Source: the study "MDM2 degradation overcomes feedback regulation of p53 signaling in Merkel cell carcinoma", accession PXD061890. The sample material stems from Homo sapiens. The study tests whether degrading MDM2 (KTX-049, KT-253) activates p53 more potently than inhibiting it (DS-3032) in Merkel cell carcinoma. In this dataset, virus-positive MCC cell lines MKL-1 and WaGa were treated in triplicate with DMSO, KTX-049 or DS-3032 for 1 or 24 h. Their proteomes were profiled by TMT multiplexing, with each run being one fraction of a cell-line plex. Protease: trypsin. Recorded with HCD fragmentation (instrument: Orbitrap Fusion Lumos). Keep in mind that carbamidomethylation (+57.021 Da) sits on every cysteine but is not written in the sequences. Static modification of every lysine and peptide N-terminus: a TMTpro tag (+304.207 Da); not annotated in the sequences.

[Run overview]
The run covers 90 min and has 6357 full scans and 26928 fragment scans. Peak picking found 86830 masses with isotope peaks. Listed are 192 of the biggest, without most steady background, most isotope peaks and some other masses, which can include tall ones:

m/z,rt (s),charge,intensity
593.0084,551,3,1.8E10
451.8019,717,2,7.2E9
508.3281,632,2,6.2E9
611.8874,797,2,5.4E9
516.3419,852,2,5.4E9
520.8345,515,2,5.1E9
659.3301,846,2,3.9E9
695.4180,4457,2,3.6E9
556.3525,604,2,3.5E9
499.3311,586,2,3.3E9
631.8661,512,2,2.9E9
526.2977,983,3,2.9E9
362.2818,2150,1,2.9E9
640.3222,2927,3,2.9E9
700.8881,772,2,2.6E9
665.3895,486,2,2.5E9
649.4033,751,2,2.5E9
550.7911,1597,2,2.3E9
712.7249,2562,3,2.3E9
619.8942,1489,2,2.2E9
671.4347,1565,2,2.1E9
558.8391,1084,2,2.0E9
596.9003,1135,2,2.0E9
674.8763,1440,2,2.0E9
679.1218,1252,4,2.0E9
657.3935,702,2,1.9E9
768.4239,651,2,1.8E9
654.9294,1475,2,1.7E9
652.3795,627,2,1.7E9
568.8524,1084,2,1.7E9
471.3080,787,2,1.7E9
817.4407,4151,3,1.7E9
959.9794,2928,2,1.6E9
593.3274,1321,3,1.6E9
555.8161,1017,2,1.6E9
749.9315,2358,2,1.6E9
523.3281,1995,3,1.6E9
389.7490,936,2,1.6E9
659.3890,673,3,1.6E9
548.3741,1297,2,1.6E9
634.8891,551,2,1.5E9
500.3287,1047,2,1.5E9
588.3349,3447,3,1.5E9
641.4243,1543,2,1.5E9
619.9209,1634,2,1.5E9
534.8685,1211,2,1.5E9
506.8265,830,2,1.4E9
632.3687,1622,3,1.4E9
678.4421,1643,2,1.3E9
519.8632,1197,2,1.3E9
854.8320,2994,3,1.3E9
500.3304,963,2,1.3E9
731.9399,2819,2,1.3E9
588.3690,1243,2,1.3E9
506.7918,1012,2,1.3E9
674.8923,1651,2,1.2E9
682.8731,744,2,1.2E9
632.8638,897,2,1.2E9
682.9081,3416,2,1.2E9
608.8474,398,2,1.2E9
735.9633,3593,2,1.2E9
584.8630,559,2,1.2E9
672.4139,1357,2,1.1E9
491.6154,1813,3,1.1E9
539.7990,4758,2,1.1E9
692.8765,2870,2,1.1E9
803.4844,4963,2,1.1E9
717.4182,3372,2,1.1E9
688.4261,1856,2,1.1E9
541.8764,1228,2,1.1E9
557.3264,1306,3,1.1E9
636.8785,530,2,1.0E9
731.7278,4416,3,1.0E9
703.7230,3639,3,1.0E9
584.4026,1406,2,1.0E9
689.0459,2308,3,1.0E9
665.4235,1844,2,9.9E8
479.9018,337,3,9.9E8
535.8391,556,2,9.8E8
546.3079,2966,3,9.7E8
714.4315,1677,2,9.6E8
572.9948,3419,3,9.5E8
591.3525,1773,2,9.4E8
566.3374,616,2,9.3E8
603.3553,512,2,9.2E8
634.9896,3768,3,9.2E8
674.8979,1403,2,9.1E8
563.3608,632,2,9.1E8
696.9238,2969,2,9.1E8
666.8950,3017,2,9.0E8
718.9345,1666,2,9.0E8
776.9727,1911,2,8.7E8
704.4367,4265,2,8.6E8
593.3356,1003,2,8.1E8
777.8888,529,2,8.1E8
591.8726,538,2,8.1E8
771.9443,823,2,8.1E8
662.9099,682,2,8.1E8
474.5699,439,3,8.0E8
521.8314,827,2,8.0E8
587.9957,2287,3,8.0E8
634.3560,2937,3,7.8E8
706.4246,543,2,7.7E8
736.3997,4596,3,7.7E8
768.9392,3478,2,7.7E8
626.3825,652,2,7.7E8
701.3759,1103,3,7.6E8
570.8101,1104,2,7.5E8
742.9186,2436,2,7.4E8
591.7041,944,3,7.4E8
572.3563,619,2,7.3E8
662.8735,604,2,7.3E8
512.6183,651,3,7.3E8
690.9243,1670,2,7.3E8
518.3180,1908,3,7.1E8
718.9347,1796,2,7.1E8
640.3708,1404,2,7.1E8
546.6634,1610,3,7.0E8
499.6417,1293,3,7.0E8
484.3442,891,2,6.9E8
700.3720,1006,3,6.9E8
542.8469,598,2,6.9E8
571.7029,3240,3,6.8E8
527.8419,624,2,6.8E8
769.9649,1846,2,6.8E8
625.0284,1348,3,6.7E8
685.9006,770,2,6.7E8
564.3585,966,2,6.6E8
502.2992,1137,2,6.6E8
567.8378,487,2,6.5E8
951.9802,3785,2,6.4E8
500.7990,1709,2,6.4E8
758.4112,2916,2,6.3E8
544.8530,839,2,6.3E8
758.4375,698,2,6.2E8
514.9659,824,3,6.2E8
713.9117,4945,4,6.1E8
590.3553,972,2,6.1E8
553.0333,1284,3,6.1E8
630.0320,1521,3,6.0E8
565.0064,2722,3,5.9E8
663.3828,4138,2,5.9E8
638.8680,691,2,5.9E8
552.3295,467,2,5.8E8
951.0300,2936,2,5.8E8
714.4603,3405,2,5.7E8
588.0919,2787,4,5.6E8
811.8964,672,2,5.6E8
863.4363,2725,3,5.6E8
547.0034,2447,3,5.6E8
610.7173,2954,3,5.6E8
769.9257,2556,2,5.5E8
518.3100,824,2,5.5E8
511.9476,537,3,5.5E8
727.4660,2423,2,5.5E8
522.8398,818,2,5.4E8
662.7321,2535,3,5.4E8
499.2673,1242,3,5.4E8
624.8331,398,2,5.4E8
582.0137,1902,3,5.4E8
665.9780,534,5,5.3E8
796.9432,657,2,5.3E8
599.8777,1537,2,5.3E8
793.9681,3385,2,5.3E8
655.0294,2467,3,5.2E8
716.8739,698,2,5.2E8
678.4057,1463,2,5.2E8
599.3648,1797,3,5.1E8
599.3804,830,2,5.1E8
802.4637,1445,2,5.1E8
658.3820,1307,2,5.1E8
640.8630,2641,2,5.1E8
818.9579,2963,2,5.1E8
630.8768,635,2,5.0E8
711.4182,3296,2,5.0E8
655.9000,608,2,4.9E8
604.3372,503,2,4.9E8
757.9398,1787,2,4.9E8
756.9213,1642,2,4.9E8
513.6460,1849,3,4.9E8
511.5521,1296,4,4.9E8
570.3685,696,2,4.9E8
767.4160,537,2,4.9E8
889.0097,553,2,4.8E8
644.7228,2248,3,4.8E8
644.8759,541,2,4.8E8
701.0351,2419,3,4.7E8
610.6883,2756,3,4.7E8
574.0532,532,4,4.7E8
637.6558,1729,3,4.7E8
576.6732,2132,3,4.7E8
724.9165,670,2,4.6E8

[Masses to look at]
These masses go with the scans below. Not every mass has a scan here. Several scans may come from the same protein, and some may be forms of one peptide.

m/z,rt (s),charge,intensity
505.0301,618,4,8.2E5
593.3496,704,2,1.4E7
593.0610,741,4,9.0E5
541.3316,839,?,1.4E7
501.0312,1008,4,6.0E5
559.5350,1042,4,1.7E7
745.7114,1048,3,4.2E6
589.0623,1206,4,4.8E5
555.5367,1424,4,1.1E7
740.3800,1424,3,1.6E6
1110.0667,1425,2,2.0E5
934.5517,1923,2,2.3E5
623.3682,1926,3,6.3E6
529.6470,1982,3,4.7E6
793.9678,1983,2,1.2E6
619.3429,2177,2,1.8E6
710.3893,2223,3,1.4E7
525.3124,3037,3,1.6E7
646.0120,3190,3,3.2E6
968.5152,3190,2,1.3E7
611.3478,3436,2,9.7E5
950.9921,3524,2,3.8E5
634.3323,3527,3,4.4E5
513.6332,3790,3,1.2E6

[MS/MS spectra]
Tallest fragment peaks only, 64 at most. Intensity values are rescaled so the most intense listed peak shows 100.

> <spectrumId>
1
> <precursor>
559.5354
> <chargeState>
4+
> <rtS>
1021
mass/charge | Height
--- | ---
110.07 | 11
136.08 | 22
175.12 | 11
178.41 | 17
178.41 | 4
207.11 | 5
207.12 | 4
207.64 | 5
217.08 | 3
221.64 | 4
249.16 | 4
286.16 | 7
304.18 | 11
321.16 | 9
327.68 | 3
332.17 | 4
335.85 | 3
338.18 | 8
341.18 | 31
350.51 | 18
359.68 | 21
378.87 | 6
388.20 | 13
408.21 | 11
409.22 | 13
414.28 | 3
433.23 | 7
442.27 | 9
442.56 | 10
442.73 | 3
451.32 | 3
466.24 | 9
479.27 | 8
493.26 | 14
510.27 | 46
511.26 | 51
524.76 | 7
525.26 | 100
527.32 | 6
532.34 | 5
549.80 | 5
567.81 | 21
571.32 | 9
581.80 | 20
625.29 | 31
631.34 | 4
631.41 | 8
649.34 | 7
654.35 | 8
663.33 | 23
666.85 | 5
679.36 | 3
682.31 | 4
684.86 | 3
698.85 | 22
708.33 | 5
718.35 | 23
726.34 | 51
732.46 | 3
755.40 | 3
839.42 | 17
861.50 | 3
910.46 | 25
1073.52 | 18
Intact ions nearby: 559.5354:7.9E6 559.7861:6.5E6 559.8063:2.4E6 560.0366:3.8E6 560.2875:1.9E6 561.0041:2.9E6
Explained peaks:
175.12: y1 +R
338.18: y2 +Y
409.22: y3 +A
510.27: y4 +T
625.29: y5 +D
726.34: y6 +T
839.42: y7 +I
910.46: y8 +A
1073.52: y9 +Y
442.27: b1 +H
221.64: b1^2
571.32: b2 +E
286.16: b2^2
718.35: b3 +M[Oxidation]
359.68: b3^2
408.21: b4^2 +P
525.26: b6^2 +PH
350.51: b6^3
581.80: b7^2 +I
388.20: b7^3
663.33: b8^2 +Y
442.56: b8^3
698.85: b9^2 +A
466.24: b9^3
755.40: b10^2 +I
321.16: y2-NH3
708.33: y6-H2O
654.35: b3-CH4SO
414.28: a1
217.08: internal TD
332.17: internal PPH
511.26: internal PHIY
679.36: internal PPHIYA
110.07: H immonium
136.08: Y immonium
Peptide: HEM[Oxidation]PPHIYAITDTAYR
Conf.: very high
Could also be: -
From: Myosin-9 (MYH9, P35579)

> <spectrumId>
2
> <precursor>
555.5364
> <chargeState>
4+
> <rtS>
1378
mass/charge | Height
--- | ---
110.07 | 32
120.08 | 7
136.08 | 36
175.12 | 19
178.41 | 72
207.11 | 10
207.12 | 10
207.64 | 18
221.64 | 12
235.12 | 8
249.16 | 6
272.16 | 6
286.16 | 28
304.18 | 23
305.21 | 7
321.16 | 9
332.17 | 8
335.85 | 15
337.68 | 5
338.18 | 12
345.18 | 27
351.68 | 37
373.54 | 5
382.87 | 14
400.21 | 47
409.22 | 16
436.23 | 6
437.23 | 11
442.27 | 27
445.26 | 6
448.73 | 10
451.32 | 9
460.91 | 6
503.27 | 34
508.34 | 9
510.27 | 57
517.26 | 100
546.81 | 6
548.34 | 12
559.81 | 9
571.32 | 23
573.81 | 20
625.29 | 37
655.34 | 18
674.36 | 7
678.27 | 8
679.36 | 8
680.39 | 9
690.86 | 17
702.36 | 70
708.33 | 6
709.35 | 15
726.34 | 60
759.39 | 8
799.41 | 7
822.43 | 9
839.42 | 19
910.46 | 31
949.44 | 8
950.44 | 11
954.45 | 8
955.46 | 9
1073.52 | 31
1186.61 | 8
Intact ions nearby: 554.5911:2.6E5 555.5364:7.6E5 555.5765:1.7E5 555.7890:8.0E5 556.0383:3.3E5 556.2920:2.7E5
Relative to scan 1, this peptide measures about 16.00 Da lighter. Recurring here: scan 1's y2, y3, y4, y5, y6, y7, y8 and y9. Moved by the same mass, divided by the ion's charge: scan 1's b3 to 702.36, b3^2 to 351.68, b4^2 to 400.21, b6^2 to 517.26, b6^3 to 345.18.
Explained peaks:
175.12: y1 +R
338.18: y2 +Y
409.22: y3 +A
510.27: y4 +T
625.29: y5 +D
726.34: y6 +T
839.42: y7 +I
910.46: y8 +A
1073.52: y9 +Y
1186.61: y10 +I
759.39: y13^2 +PPH
442.27: b1 +H
221.64: b1^2
571.32: b2 +E
286.16: b2^2
702.36: b3 +M
351.68: b3^2
799.41: b4 +P
400.21: b4^2
448.73: b5^2 +P
517.26: b6^2 +H
345.18: b6^3
573.81: b7^2 +I
382.87: b7^3
655.34: b8^2 +Y
437.23: b8^3
690.86: b9^2 +A
460.91: b9^3
321.16: y2-NH3
708.33: y6-H2O
674.36: a3
207.12: internal PH-CO
235.12: internal PH
332.17: internal PPH
445.26: internal PPHI
679.36: internal PPHIYA
110.07: H immonium
136.08: Y immonium
305.21: intact tag
Peptide: HEMPPHIYAITDTAYR
Conf.: very high
Could also be: -
From: Myosin-9 (MYH9, P35579)

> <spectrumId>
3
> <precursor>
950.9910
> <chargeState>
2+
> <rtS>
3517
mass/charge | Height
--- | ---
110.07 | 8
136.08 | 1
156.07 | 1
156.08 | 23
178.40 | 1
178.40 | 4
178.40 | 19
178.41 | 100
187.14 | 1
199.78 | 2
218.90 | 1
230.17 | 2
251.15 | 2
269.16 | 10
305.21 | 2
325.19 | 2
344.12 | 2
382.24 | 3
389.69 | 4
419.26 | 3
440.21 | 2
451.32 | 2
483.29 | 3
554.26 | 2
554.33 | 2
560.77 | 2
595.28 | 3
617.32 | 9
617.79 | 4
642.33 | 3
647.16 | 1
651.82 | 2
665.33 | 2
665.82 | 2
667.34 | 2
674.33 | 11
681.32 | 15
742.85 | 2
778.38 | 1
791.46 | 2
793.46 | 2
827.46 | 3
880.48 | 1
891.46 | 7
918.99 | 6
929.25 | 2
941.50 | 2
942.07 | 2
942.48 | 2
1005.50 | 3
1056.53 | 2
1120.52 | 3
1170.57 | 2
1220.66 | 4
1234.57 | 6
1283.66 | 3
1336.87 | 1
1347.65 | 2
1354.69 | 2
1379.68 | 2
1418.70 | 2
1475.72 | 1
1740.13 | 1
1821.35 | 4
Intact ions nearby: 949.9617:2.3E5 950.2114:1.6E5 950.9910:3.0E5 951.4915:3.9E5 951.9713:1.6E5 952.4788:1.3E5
Explained peaks:
156.08: y1 +H
269.16: y2 +L
382.24: y3 +L
483.29: y4 +T
554.33: y5 +A
1220.66: y11
419.26: b1 +N
681.32: b3 +M[Oxidation]D
778.38: b4 +P
891.46: b5 +L
1005.50: b6 +N
1120.52: b7 +D
1234.57: b8 +N
1347.65: b9 +I
1418.70: b10 +A
251.15: y2-H2O
617.32: b3-CH4SO
827.46: b5-CH4SO
941.50: b6-CH4SO
1056.53: b7-CH4SO
1170.57: b8-CH4SO
1283.66: b9-CH4SO
1354.69: b10-CH4SO
918.99: precursor-CH4SO^2
942.48: precursor-NH3^2
325.19: internal PLN
344.12: internal NDN
440.21: internal DPLN
554.26: internal PLNDN
667.34: internal PLNDNI
110.07: H immonium
305.21: intact tag
Peptide: NM[Oxidation]DPLNDNIATLLH
Conf.: very high
Could also be: -
From: Myosin-9 (MYH9, P35579)

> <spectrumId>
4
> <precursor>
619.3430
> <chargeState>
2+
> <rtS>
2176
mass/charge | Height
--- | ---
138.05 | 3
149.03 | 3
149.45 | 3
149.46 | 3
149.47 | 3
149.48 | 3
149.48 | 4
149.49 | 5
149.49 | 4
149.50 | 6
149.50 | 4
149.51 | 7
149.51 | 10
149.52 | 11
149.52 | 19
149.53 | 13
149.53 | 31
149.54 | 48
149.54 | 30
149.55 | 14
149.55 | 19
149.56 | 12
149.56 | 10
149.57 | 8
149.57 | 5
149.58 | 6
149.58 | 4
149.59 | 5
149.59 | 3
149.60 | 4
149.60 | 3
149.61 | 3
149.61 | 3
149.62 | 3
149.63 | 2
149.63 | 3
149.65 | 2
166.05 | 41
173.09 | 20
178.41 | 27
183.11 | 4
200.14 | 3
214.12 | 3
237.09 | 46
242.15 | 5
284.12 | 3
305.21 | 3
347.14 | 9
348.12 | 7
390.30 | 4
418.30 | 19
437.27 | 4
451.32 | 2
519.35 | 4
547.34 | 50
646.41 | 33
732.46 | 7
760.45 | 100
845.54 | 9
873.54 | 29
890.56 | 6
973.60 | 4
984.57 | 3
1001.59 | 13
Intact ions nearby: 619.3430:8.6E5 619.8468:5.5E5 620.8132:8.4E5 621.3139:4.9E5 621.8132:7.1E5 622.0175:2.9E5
Explained peaks:
166.05: y1 +M[Oxidation]
237.09: y2 +A
418.30: b1 +L
547.34: b2 +E
646.41: b3 +V
760.45: b4 +N
873.54: b5 +L
1001.59: b6 +Q
173.09: y2-CH4SO
347.14: y3-H2O
348.12: y3-NH3
984.57: b6-NH3
390.30: a1
519.35: a2
732.46: a4
845.54: a5
973.60: a6
214.12: internal VN
242.15: internal LQ
305.21: intact tag
Peptide: LEVNLQAM[Oxidation]
Conf.: very high
Could also be: -
From: Myosin-9 (MYH9, P35579)

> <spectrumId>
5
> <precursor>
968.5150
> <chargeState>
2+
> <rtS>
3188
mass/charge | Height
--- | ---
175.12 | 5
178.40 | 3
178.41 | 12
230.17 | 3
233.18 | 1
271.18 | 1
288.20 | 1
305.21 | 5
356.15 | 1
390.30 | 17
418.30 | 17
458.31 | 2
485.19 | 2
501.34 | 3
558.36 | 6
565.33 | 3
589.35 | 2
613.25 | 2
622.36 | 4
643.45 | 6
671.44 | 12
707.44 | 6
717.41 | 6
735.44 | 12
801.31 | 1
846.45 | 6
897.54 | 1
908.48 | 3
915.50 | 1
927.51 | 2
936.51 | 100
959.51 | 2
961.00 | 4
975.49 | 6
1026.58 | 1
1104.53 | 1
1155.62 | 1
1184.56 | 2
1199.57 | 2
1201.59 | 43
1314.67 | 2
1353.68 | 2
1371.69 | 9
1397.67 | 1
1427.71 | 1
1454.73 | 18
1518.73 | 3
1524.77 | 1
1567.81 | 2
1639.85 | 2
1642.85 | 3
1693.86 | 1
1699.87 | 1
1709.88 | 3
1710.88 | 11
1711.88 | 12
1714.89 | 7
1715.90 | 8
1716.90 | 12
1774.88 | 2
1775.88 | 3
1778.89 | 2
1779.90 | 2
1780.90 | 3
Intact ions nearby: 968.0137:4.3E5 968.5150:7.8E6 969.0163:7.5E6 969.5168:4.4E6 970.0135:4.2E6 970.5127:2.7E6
Explained peaks:
175.12: y1 +R
288.20: y2 +L
458.31: y4 +GL
589.35: y5 +M
717.41: y6 +Q
846.45: y7 +E
975.49: y8 +E
1104.53: y9 +E
1201.59: y10 +P
1314.67: y11 +I
1371.69: y12 +G
1518.73: y13 +M[Oxidation]
418.30: b1 +I
565.33: b2 +M[Oxidation]
622.36: b3 +G
735.44: b4 +I
271.18: y2-NH3
1184.56: y10-NH3
1353.68: y12-H2O
1454.73: y13-CH4SO
501.34: b2-CH4SO
558.36: b3-CH4SO
671.44: b4-CH4SO
897.54: b6-CH4SO
1026.58: b7-CH4SO
1155.62: b8-CH4SO
390.30: a1
707.44: a4
936.51: precursor-CH4SO^2
959.51: precursor-H2O^2
356.15: internal PEE
485.19: internal PEEE
613.25: internal PEEEQ
305.21: intact tag
Peptide: IM[Oxidation]GIPEEEQMGLLR
Conf.: very high
Could also be: -
From: Myosin-9 (MYH9, P35579)

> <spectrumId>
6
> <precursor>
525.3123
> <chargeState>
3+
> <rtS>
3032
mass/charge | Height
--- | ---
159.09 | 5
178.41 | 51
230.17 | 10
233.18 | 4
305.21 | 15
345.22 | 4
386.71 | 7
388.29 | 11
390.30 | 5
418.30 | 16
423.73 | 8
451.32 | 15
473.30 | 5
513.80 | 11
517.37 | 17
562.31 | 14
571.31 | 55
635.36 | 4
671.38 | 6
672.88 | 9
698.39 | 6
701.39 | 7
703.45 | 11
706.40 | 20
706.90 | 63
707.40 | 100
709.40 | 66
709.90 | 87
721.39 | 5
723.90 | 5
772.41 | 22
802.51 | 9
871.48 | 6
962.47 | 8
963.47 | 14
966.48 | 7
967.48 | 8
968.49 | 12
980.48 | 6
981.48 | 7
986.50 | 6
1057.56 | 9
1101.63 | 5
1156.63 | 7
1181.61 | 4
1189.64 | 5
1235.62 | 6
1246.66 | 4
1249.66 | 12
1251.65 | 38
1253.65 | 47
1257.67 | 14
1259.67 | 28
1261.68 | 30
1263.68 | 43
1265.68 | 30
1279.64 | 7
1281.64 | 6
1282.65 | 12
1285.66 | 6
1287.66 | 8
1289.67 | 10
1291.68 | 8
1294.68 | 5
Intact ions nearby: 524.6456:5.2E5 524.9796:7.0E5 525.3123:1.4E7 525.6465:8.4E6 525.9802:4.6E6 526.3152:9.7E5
Explained peaks:
451.32: y1 +K
772.41: y4 +PSD[Cation:Na]
386.71: y4^2
871.48: y5 +V
1057.56: y6 +W
1156.63: y7 +V
418.30: b1 +L
517.37: b2 +V
703.45: b3 +W
802.51: b4 +V
390.30: a1
159.09: W immonium
305.21: intact tag
Peptide: LVWVPSDK, carrying a sodium ion in place of a proton (+21.982 Da) at an undetermined site
Conf.: moderate
Could also be: -
From: Myosin-9 (MYH9, P35579), if the peptide is right

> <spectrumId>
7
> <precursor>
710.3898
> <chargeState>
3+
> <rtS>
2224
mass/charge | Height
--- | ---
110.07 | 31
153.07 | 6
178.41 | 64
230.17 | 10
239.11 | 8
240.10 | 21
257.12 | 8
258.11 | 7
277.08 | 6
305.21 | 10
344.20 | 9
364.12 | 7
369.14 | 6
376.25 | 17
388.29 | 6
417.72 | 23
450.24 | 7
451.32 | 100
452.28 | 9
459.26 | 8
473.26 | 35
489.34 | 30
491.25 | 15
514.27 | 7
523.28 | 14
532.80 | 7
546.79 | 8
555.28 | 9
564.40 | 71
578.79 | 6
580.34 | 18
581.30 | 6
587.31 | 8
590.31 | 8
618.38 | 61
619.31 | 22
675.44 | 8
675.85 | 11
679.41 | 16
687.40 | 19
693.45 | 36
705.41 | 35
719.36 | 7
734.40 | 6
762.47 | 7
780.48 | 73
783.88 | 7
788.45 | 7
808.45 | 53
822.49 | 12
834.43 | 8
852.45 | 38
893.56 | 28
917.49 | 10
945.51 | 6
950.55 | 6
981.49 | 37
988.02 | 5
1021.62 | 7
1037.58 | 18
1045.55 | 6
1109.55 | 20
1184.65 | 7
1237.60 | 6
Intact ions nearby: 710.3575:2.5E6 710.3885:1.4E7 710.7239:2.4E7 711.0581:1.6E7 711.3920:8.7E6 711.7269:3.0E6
Explained peaks:
451.32: y1 +K
564.40: y2 +L
693.45: y3 +E
822.49: y4 +E
950.55: y5 +Q
1037.58: y6 +S
1184.65: y7 +F
452.28: b1 +F
580.34: b2 +Q
679.41: b3 +V
808.45: b4 +E
945.51: b5 +H
473.26: b5^2
546.79: b6^2 +F
590.31: b7^2 +S
675.44: y3-H2O
581.30: b7-H2O^2
110.07: H immonium
305.21: intact tag
Peptide: FQVEHFSQEELK
Conf.: very high
Could also be: -
From: CDK5 regulatory subunit-associated protein 2 (CDK5RAP2, Q96SN8)

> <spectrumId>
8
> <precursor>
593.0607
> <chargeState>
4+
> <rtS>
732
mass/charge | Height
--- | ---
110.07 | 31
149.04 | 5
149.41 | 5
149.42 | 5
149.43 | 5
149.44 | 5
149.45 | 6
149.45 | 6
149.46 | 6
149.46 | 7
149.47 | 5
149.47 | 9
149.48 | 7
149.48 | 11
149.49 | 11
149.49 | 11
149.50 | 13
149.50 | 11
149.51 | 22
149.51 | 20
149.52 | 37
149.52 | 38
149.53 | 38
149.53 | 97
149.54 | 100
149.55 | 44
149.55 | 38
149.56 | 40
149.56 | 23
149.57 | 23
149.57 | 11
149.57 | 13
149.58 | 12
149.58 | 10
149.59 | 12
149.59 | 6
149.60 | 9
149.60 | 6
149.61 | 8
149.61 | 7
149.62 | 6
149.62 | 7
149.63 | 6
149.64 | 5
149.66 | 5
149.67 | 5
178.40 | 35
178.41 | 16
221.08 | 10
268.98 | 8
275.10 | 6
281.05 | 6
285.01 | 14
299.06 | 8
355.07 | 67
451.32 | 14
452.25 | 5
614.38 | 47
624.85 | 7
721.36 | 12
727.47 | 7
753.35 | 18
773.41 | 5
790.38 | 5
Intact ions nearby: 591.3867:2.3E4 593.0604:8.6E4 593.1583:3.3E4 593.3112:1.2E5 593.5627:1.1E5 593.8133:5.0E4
Explained peaks:
451.32: y1 +K
614.38: y2 +Y
727.47: y3 +I
624.85: y8^2
452.25: b1 +M[Oxidation]
753.35: b10^2
773.41: b4-CH4SO
110.07: H immonium
Peptide: M[Oxidation]QQEFHGPTEHIYK
Conf.: high
Could also be: -
From: CDK5 regulatory subunit-associated protein 2 (CDK5RAP2, Q96SN8)

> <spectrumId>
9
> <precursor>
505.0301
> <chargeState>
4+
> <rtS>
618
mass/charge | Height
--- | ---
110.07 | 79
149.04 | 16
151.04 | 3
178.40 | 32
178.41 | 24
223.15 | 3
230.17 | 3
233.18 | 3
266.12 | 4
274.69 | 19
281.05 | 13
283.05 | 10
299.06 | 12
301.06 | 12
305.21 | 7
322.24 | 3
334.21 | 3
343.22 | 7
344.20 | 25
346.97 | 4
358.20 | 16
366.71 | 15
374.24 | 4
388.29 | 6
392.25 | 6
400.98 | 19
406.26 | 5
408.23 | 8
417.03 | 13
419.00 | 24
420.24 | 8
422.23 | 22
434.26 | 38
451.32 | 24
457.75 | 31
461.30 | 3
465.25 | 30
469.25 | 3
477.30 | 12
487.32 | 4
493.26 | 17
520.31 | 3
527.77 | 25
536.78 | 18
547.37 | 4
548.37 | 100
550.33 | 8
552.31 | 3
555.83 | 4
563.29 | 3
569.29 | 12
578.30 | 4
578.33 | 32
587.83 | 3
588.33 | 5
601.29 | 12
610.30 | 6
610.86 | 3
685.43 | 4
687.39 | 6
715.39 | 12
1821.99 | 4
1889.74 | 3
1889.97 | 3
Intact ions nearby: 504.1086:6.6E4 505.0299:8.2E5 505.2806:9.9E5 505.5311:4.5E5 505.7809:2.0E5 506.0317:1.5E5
Explained peaks:
451.32: y1 +K
548.37: y2 +P
274.69: y2^2
685.43: y3 +H
343.22: y3^2
552.31: y7^2
587.83: y8^2 +A
465.25: b1 +C
578.33: b2 +L
715.39: b3 +H
358.20: b3^2
422.23: b4^2 +Q
457.75: b5^2 +A
493.26: b6^2 +A
536.78: b7^2 +S
610.30: b8^2 +M[Oxidation]
520.31: y7-CH4SO^2
555.83: y8-CH4SO^2
527.77: b7-H2O^2
601.29: b8-H2O^2
550.33: a2
687.39: a3
266.12: internal HQ
110.07: H immonium
305.21: intact tag
588.33: y8^2 isotope
Peptide: CLHQAASM[Oxidation]IHPK
Conf.: very high
Could also be: -
From: CCR4-NOT transcription complex subunit 10 (CNOT10, Q9H9A5)

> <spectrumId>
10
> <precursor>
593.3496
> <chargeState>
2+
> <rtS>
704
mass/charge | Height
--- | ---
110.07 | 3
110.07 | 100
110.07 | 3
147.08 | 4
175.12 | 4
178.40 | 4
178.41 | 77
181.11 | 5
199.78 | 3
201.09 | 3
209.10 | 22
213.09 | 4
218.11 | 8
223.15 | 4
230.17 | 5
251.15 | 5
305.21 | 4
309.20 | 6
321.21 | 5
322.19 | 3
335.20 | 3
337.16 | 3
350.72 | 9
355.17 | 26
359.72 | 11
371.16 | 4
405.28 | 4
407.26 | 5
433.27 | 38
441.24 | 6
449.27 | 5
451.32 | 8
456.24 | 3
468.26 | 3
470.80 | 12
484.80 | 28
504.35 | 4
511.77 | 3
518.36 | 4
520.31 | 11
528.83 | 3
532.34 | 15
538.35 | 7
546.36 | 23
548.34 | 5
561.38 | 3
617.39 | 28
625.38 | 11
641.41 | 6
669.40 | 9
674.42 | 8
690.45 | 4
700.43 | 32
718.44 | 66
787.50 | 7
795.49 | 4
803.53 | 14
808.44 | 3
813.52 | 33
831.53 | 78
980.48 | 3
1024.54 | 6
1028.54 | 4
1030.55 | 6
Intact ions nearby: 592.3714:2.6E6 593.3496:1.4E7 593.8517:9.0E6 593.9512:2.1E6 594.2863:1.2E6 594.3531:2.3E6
Explained peaks:
147.08: y1 +Q
218.11: y2 +A
355.17: y3 +H
468.26: y4 +L
433.27: b1 +Q
546.36: b2 +I
617.39: b3 +A
718.44: b4 +T
831.53: b5 +L
484.80: b6^2 +H
520.31: b7^2 +A
201.09: y2-NH3
337.16: y3-H2O
700.43: b4-H2O
813.52: b5-H2O
405.28: a1
518.36: a2
690.45: a4
803.53: a5
181.11: internal HA-CO
209.10: internal HA
223.15: internal LH-CO
251.15: internal LH
322.19: internal LHA
110.07: H immonium
305.21: intact tag
Peptide: QIATLHAQ
Conf.: very high
Could also be: -
From: Myosin-9 (MYH9, P35579)

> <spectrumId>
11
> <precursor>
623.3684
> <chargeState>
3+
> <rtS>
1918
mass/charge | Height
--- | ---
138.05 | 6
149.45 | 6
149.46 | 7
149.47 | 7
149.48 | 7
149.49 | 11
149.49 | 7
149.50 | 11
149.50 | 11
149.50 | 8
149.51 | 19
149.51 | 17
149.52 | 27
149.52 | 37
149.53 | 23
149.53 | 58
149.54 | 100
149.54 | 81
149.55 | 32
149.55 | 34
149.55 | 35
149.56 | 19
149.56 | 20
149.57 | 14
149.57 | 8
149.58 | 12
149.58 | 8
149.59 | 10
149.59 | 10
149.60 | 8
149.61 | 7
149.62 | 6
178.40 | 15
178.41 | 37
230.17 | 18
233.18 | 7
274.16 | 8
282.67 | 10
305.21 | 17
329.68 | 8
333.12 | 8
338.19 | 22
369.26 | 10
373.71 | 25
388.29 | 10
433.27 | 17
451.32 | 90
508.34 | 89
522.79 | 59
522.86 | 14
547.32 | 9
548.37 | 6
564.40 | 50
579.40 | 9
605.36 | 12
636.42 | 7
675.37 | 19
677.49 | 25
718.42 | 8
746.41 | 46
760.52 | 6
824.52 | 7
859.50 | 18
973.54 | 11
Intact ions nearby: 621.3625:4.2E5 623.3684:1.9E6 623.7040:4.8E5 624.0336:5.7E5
Explained peaks:
451.32: y1 +K
564.40: y2 +I
677.49: y3 +L
824.52: y4 +M[Oxidation]
718.42: y10^2
433.27: b1 +Q
547.32: b2 +N
675.37: b3 +Q
746.41: b4 +A
859.50: b5 +L
973.54: b6 +N
760.52: y4-CH4SO
333.12: internal NAM[Oxidation]
305.21: intact tag
Peptide: QNQALNAM[Oxidation]LIK
Conf.: very high
Could also be: -
From: CDK5 regulatory subunit-associated protein 2 (CDK5RAP2, Q96SN8)

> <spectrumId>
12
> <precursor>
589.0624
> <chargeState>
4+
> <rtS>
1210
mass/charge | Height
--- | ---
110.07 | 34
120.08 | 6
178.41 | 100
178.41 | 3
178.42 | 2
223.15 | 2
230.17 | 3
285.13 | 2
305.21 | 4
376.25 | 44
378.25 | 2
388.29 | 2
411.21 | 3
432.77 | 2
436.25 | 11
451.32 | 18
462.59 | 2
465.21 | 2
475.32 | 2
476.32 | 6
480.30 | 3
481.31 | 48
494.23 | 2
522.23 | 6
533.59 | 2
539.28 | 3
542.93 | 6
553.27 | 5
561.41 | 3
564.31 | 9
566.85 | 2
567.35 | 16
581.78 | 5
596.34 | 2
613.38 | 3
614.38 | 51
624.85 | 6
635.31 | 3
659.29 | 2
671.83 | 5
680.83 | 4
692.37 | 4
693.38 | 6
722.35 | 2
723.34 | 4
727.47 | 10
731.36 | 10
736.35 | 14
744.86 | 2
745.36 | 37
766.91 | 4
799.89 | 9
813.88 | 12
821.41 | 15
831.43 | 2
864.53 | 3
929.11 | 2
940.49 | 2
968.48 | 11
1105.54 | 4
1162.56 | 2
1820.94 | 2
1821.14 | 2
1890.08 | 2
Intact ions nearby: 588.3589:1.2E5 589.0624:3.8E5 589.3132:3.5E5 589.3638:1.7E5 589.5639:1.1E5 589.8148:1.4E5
Compared with scan 8, the neutral mass is about 15.99 Da lighter. The peaks in common include scan 8's y1, y2, y3 and y8^2. Moved by the same mass, divided by the ion's charge: that scan's b1 to 436.25, b10^2 to 745.36.
Explained peaks:
451.32: y1 +K
614.38: y2 +Y
727.47: y3 +I
864.53: y4 +H
432.77: y4^2
596.34: y7^2 +PTE
624.85: y8^2 +G
693.38: y9^2 +H
462.59: y9^3
766.91: y10^2 +F
831.43: y11^2 +E
436.25: b1 +M
564.31: b2 +Q
692.37: b3 +Q
821.41: b4 +E
968.48: b5 +F
1105.54: b6 +H
553.27: b6^2
1162.56: b7 +G
581.78: b7^2
680.83: b9^2 +PT
745.36: b10^2 +E
813.88: b11^2 +H
542.93: b11^3
671.83: b9-H2O^2
736.35: b10-H2O^2
940.49: a5
285.13: internal FH
465.21: internal PTEH
110.07: H immonium
120.08: F immonium
305.21: intact tag
Peptide: MQQEFHGPTEHIYK
Conf.: very high
Could also be: -
From: CDK5 regulatory subunit-associated protein 2 (CDK5RAP2, Q96SN8)

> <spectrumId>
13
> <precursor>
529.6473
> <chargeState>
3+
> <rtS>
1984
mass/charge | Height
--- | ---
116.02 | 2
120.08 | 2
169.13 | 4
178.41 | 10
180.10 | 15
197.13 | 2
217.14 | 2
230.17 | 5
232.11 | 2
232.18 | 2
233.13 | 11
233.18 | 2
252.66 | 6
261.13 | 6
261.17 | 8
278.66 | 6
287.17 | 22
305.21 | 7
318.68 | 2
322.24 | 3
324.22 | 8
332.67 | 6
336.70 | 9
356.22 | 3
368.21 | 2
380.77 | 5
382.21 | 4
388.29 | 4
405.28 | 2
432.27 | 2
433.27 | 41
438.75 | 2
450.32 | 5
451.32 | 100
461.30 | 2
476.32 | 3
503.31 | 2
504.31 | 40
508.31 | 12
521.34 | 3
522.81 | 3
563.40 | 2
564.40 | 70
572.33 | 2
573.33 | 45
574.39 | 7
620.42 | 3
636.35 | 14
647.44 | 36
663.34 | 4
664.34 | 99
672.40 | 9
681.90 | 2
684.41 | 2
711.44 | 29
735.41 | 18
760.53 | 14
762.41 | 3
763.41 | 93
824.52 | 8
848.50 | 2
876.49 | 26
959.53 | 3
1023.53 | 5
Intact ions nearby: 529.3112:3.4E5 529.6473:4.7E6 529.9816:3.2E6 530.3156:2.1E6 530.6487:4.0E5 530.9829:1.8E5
Explained peaks:
451.32: y1 +K
564.40: y2 +I
711.44: y3 +M[Oxidation]
356.22: y3^2
824.52: y4 +L
433.27: b1 +Q
504.31: b2 +A
664.34: b3 +C
763.41: b4 +V
876.49: b5 +L
1023.53: b6 +M[Oxidation]
647.44: y3-CH4SO
324.22: y3-CH4SO^2
760.53: y4-CH4SO
959.53: b6-CH4SO
405.28: a1
476.32: a2
636.35: a3
735.41: a4
848.50: a5
508.31: precursor-CH4SO^3
233.13: internal LM[Oxidation]-CO
261.13: internal LM[Oxidation]
305.21: intact tag
Peptide: QACVLM[Oxidation]IK
Conf.: very high
Could also be: -
From: Myosin-9 (MYH9, P35579)

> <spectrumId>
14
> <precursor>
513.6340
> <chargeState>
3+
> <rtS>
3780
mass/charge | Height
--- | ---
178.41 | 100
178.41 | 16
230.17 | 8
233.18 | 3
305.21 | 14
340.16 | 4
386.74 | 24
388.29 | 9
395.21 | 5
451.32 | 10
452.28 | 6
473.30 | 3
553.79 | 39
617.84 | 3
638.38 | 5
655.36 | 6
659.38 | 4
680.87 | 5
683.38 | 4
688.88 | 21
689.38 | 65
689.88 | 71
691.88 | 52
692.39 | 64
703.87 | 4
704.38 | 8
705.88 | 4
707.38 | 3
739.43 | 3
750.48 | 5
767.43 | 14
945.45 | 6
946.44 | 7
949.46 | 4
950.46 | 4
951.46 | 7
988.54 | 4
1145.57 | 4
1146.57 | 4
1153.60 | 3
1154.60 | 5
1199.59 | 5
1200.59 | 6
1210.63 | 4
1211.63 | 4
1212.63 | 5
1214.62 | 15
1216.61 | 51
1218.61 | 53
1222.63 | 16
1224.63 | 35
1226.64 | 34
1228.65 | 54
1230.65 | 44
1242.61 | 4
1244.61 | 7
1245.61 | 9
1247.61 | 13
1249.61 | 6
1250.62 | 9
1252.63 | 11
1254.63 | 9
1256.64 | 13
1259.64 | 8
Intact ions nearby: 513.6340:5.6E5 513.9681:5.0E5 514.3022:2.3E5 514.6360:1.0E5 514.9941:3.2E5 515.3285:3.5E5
Explained peaks: -
Peptide: unidentified

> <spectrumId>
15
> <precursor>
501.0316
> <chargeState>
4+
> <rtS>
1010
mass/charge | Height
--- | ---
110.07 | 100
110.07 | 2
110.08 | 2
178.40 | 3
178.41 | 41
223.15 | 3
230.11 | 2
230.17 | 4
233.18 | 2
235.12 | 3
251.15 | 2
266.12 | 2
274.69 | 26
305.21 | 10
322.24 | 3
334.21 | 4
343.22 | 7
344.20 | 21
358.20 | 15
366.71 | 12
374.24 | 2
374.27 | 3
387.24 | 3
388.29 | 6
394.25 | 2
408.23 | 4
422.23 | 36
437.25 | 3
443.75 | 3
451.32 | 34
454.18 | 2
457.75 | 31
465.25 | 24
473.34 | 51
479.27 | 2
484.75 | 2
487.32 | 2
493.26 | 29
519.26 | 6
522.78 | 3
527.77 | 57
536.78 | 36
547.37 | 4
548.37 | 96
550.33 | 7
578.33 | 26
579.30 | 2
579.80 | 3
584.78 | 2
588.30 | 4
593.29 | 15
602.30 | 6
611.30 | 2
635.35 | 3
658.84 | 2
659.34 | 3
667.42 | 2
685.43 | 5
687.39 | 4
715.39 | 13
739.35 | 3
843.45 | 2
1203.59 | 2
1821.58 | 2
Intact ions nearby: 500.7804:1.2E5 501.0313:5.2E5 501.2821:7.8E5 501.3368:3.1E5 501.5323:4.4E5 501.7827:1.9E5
Compared with scan 9, the neutral mass is about 15.99 Da lighter. The peaks in common include scan 9's b5^2, b6^2, b7^2, y1, y2, y2^2, y3 and y3^2. Shifted by that mass, divided by the ion's charge: scan 9's b8^2 to 602.30.
Explained peaks:
451.32: y1 +K
548.37: y2 +P
274.69: y2^2
685.43: y3 +H
343.22: y3^2
465.25: b1 +C
578.33: b2 +L
715.39: b3 +H
358.20: b3^2
843.45: b4 +Q
422.23: b4^2
457.75: b5^2 +A
493.26: b6^2 +A
536.78: b7^2 +S
1203.59: b8 +M
602.30: b8^2
658.84: b9^2 +I
667.42: y3-H2O
635.35: y9-NH3^2
484.75: b6-NH3^2
527.77: b7-H2O^2
593.29: b8-H2O^2
437.25: a1
550.33: a2
687.39: a3
223.15: internal LH-CO
230.11: internal AAS
235.12: internal HP
251.15: internal LH
266.12: internal HQ
110.07: H immonium
305.21: intact tag
659.34: b9^2 isotope
Peptide: CLHQAASMIHPK
Conf.: very high
Could also be: -
From: CCR4-NOT transcription complex subunit 10 (CNOT10, Q9H9A5)

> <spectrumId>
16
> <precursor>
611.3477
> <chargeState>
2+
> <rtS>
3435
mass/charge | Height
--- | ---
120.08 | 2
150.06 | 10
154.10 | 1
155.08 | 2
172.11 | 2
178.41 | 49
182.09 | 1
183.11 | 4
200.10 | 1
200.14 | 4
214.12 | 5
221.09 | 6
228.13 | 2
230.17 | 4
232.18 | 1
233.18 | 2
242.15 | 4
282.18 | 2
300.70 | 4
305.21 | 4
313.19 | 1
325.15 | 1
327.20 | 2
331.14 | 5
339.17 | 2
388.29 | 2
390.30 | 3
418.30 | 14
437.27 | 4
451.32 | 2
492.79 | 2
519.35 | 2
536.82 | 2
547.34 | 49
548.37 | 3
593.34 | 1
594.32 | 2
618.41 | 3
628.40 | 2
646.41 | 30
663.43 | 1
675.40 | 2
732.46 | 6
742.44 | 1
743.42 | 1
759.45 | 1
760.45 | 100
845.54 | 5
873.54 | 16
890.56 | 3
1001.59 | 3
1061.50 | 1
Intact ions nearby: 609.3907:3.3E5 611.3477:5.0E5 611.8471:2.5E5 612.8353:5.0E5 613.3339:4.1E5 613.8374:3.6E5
Against scan 4, the neutral mass is about 15.99 Da lighter. Shared peaks include scan 4's b1, b2, b3, b4, b5 and b6. Moved by the same mass: scan 4's y1 to 150.06, y2 to 221.09.
Explained peaks:
150.06: y1 +M
221.09: y2 +A
418.30: b1 +L
547.34: b2 +E
646.41: b3 +V
760.45: b4 +N
873.54: b5 +L
1001.59: b6 +Q
331.14: y3-H2O
628.40: b3-H2O
742.44: b4-H2O
743.42: b4-NH3
390.30: a1
519.35: a2
618.41: a3
732.46: a4
845.54: a5
172.11: internal QA-CO
200.10: internal QA
200.14: internal NL-CO
214.12: internal VN
228.13: internal NL
242.15: internal LQ
313.19: internal LQA
327.20: internal VNL
305.21: intact tag
Peptide: LEVNLQAM
Conf.: very high
Could also be: -
From: Myosin-9 (MYH9, P35579)

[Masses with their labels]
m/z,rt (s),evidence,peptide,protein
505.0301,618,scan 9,CLHQAASM[Oxidation]IHPK,CNOT10
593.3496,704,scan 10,QIATLHAQ,MYH9
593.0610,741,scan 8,M[Oxidation]QQEFHGPTEHIYK,CDK5RAP2
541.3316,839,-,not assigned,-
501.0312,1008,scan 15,CLHQAASMIHPK,CNOT10
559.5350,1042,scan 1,HEM[Oxidation]PPHIYAITDTAYR,MYH9
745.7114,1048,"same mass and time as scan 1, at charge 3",HEM[Oxidation]PPHIYAITDTAYR,MYH9
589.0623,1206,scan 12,MQQEFHGPTEHIYK,CDK5RAP2
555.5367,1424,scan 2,HEMPPHIYAITDTAYR,MYH9
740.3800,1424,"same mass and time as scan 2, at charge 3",HEMPPHIYAITDTAYR,MYH9
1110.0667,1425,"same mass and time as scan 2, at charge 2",HEMPPHIYAITDTAYR,MYH9
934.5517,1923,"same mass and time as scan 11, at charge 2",QNQALNAM[Oxidation]LIK,CDK5RAP2
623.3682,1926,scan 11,QNQALNAM[Oxidation]LIK,CDK5RAP2
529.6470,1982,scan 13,QACVLM[Oxidation]IK,MYH9
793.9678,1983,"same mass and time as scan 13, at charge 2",QACVLM[Oxidation]IK,MYH9
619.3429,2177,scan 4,LEVNLQAM[Oxidation],MYH9
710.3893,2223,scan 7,FQVEHFSQEELK,CDK5RAP2
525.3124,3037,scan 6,"LVWVPSDK plus a sodium ion in place of a proton (+21.982 Da), site not determined (uncertain)","MYH9, if the peptide is right"
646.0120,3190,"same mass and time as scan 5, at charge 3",IM[Oxidation]GIPEEEQMGLLR,MYH9
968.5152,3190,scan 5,IM[Oxidation]GIPEEEQMGLLR,MYH9
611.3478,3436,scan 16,LEVNLQAM,MYH9
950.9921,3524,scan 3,NM[Oxidation]DPLNDNIATLLH,MYH9
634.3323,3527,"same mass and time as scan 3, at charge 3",NM[Oxidation]DPLNDNIATLLH,MYH9
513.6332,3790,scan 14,not assigned,-

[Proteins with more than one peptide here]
- Scans 1, 2, 3, 4, 5, 10, 13 and 16: 6 peptides of Myosin-9 (MYH9, P35579). These scans cover residues 144-159, 328-341, 588-601, 738-745, 1358-1365 and 1558-1565 of its 1960 residues. Scan 6 may belong here too.
- Scans 7, 8, 11 and 12: 3 peptides of CDK5 regulatory subunit-associated protein 2 (CDK5RAP2, Q96SN8). These scans cover residues 88-101, 643-654 and 1458-1468 of its 1893 residues.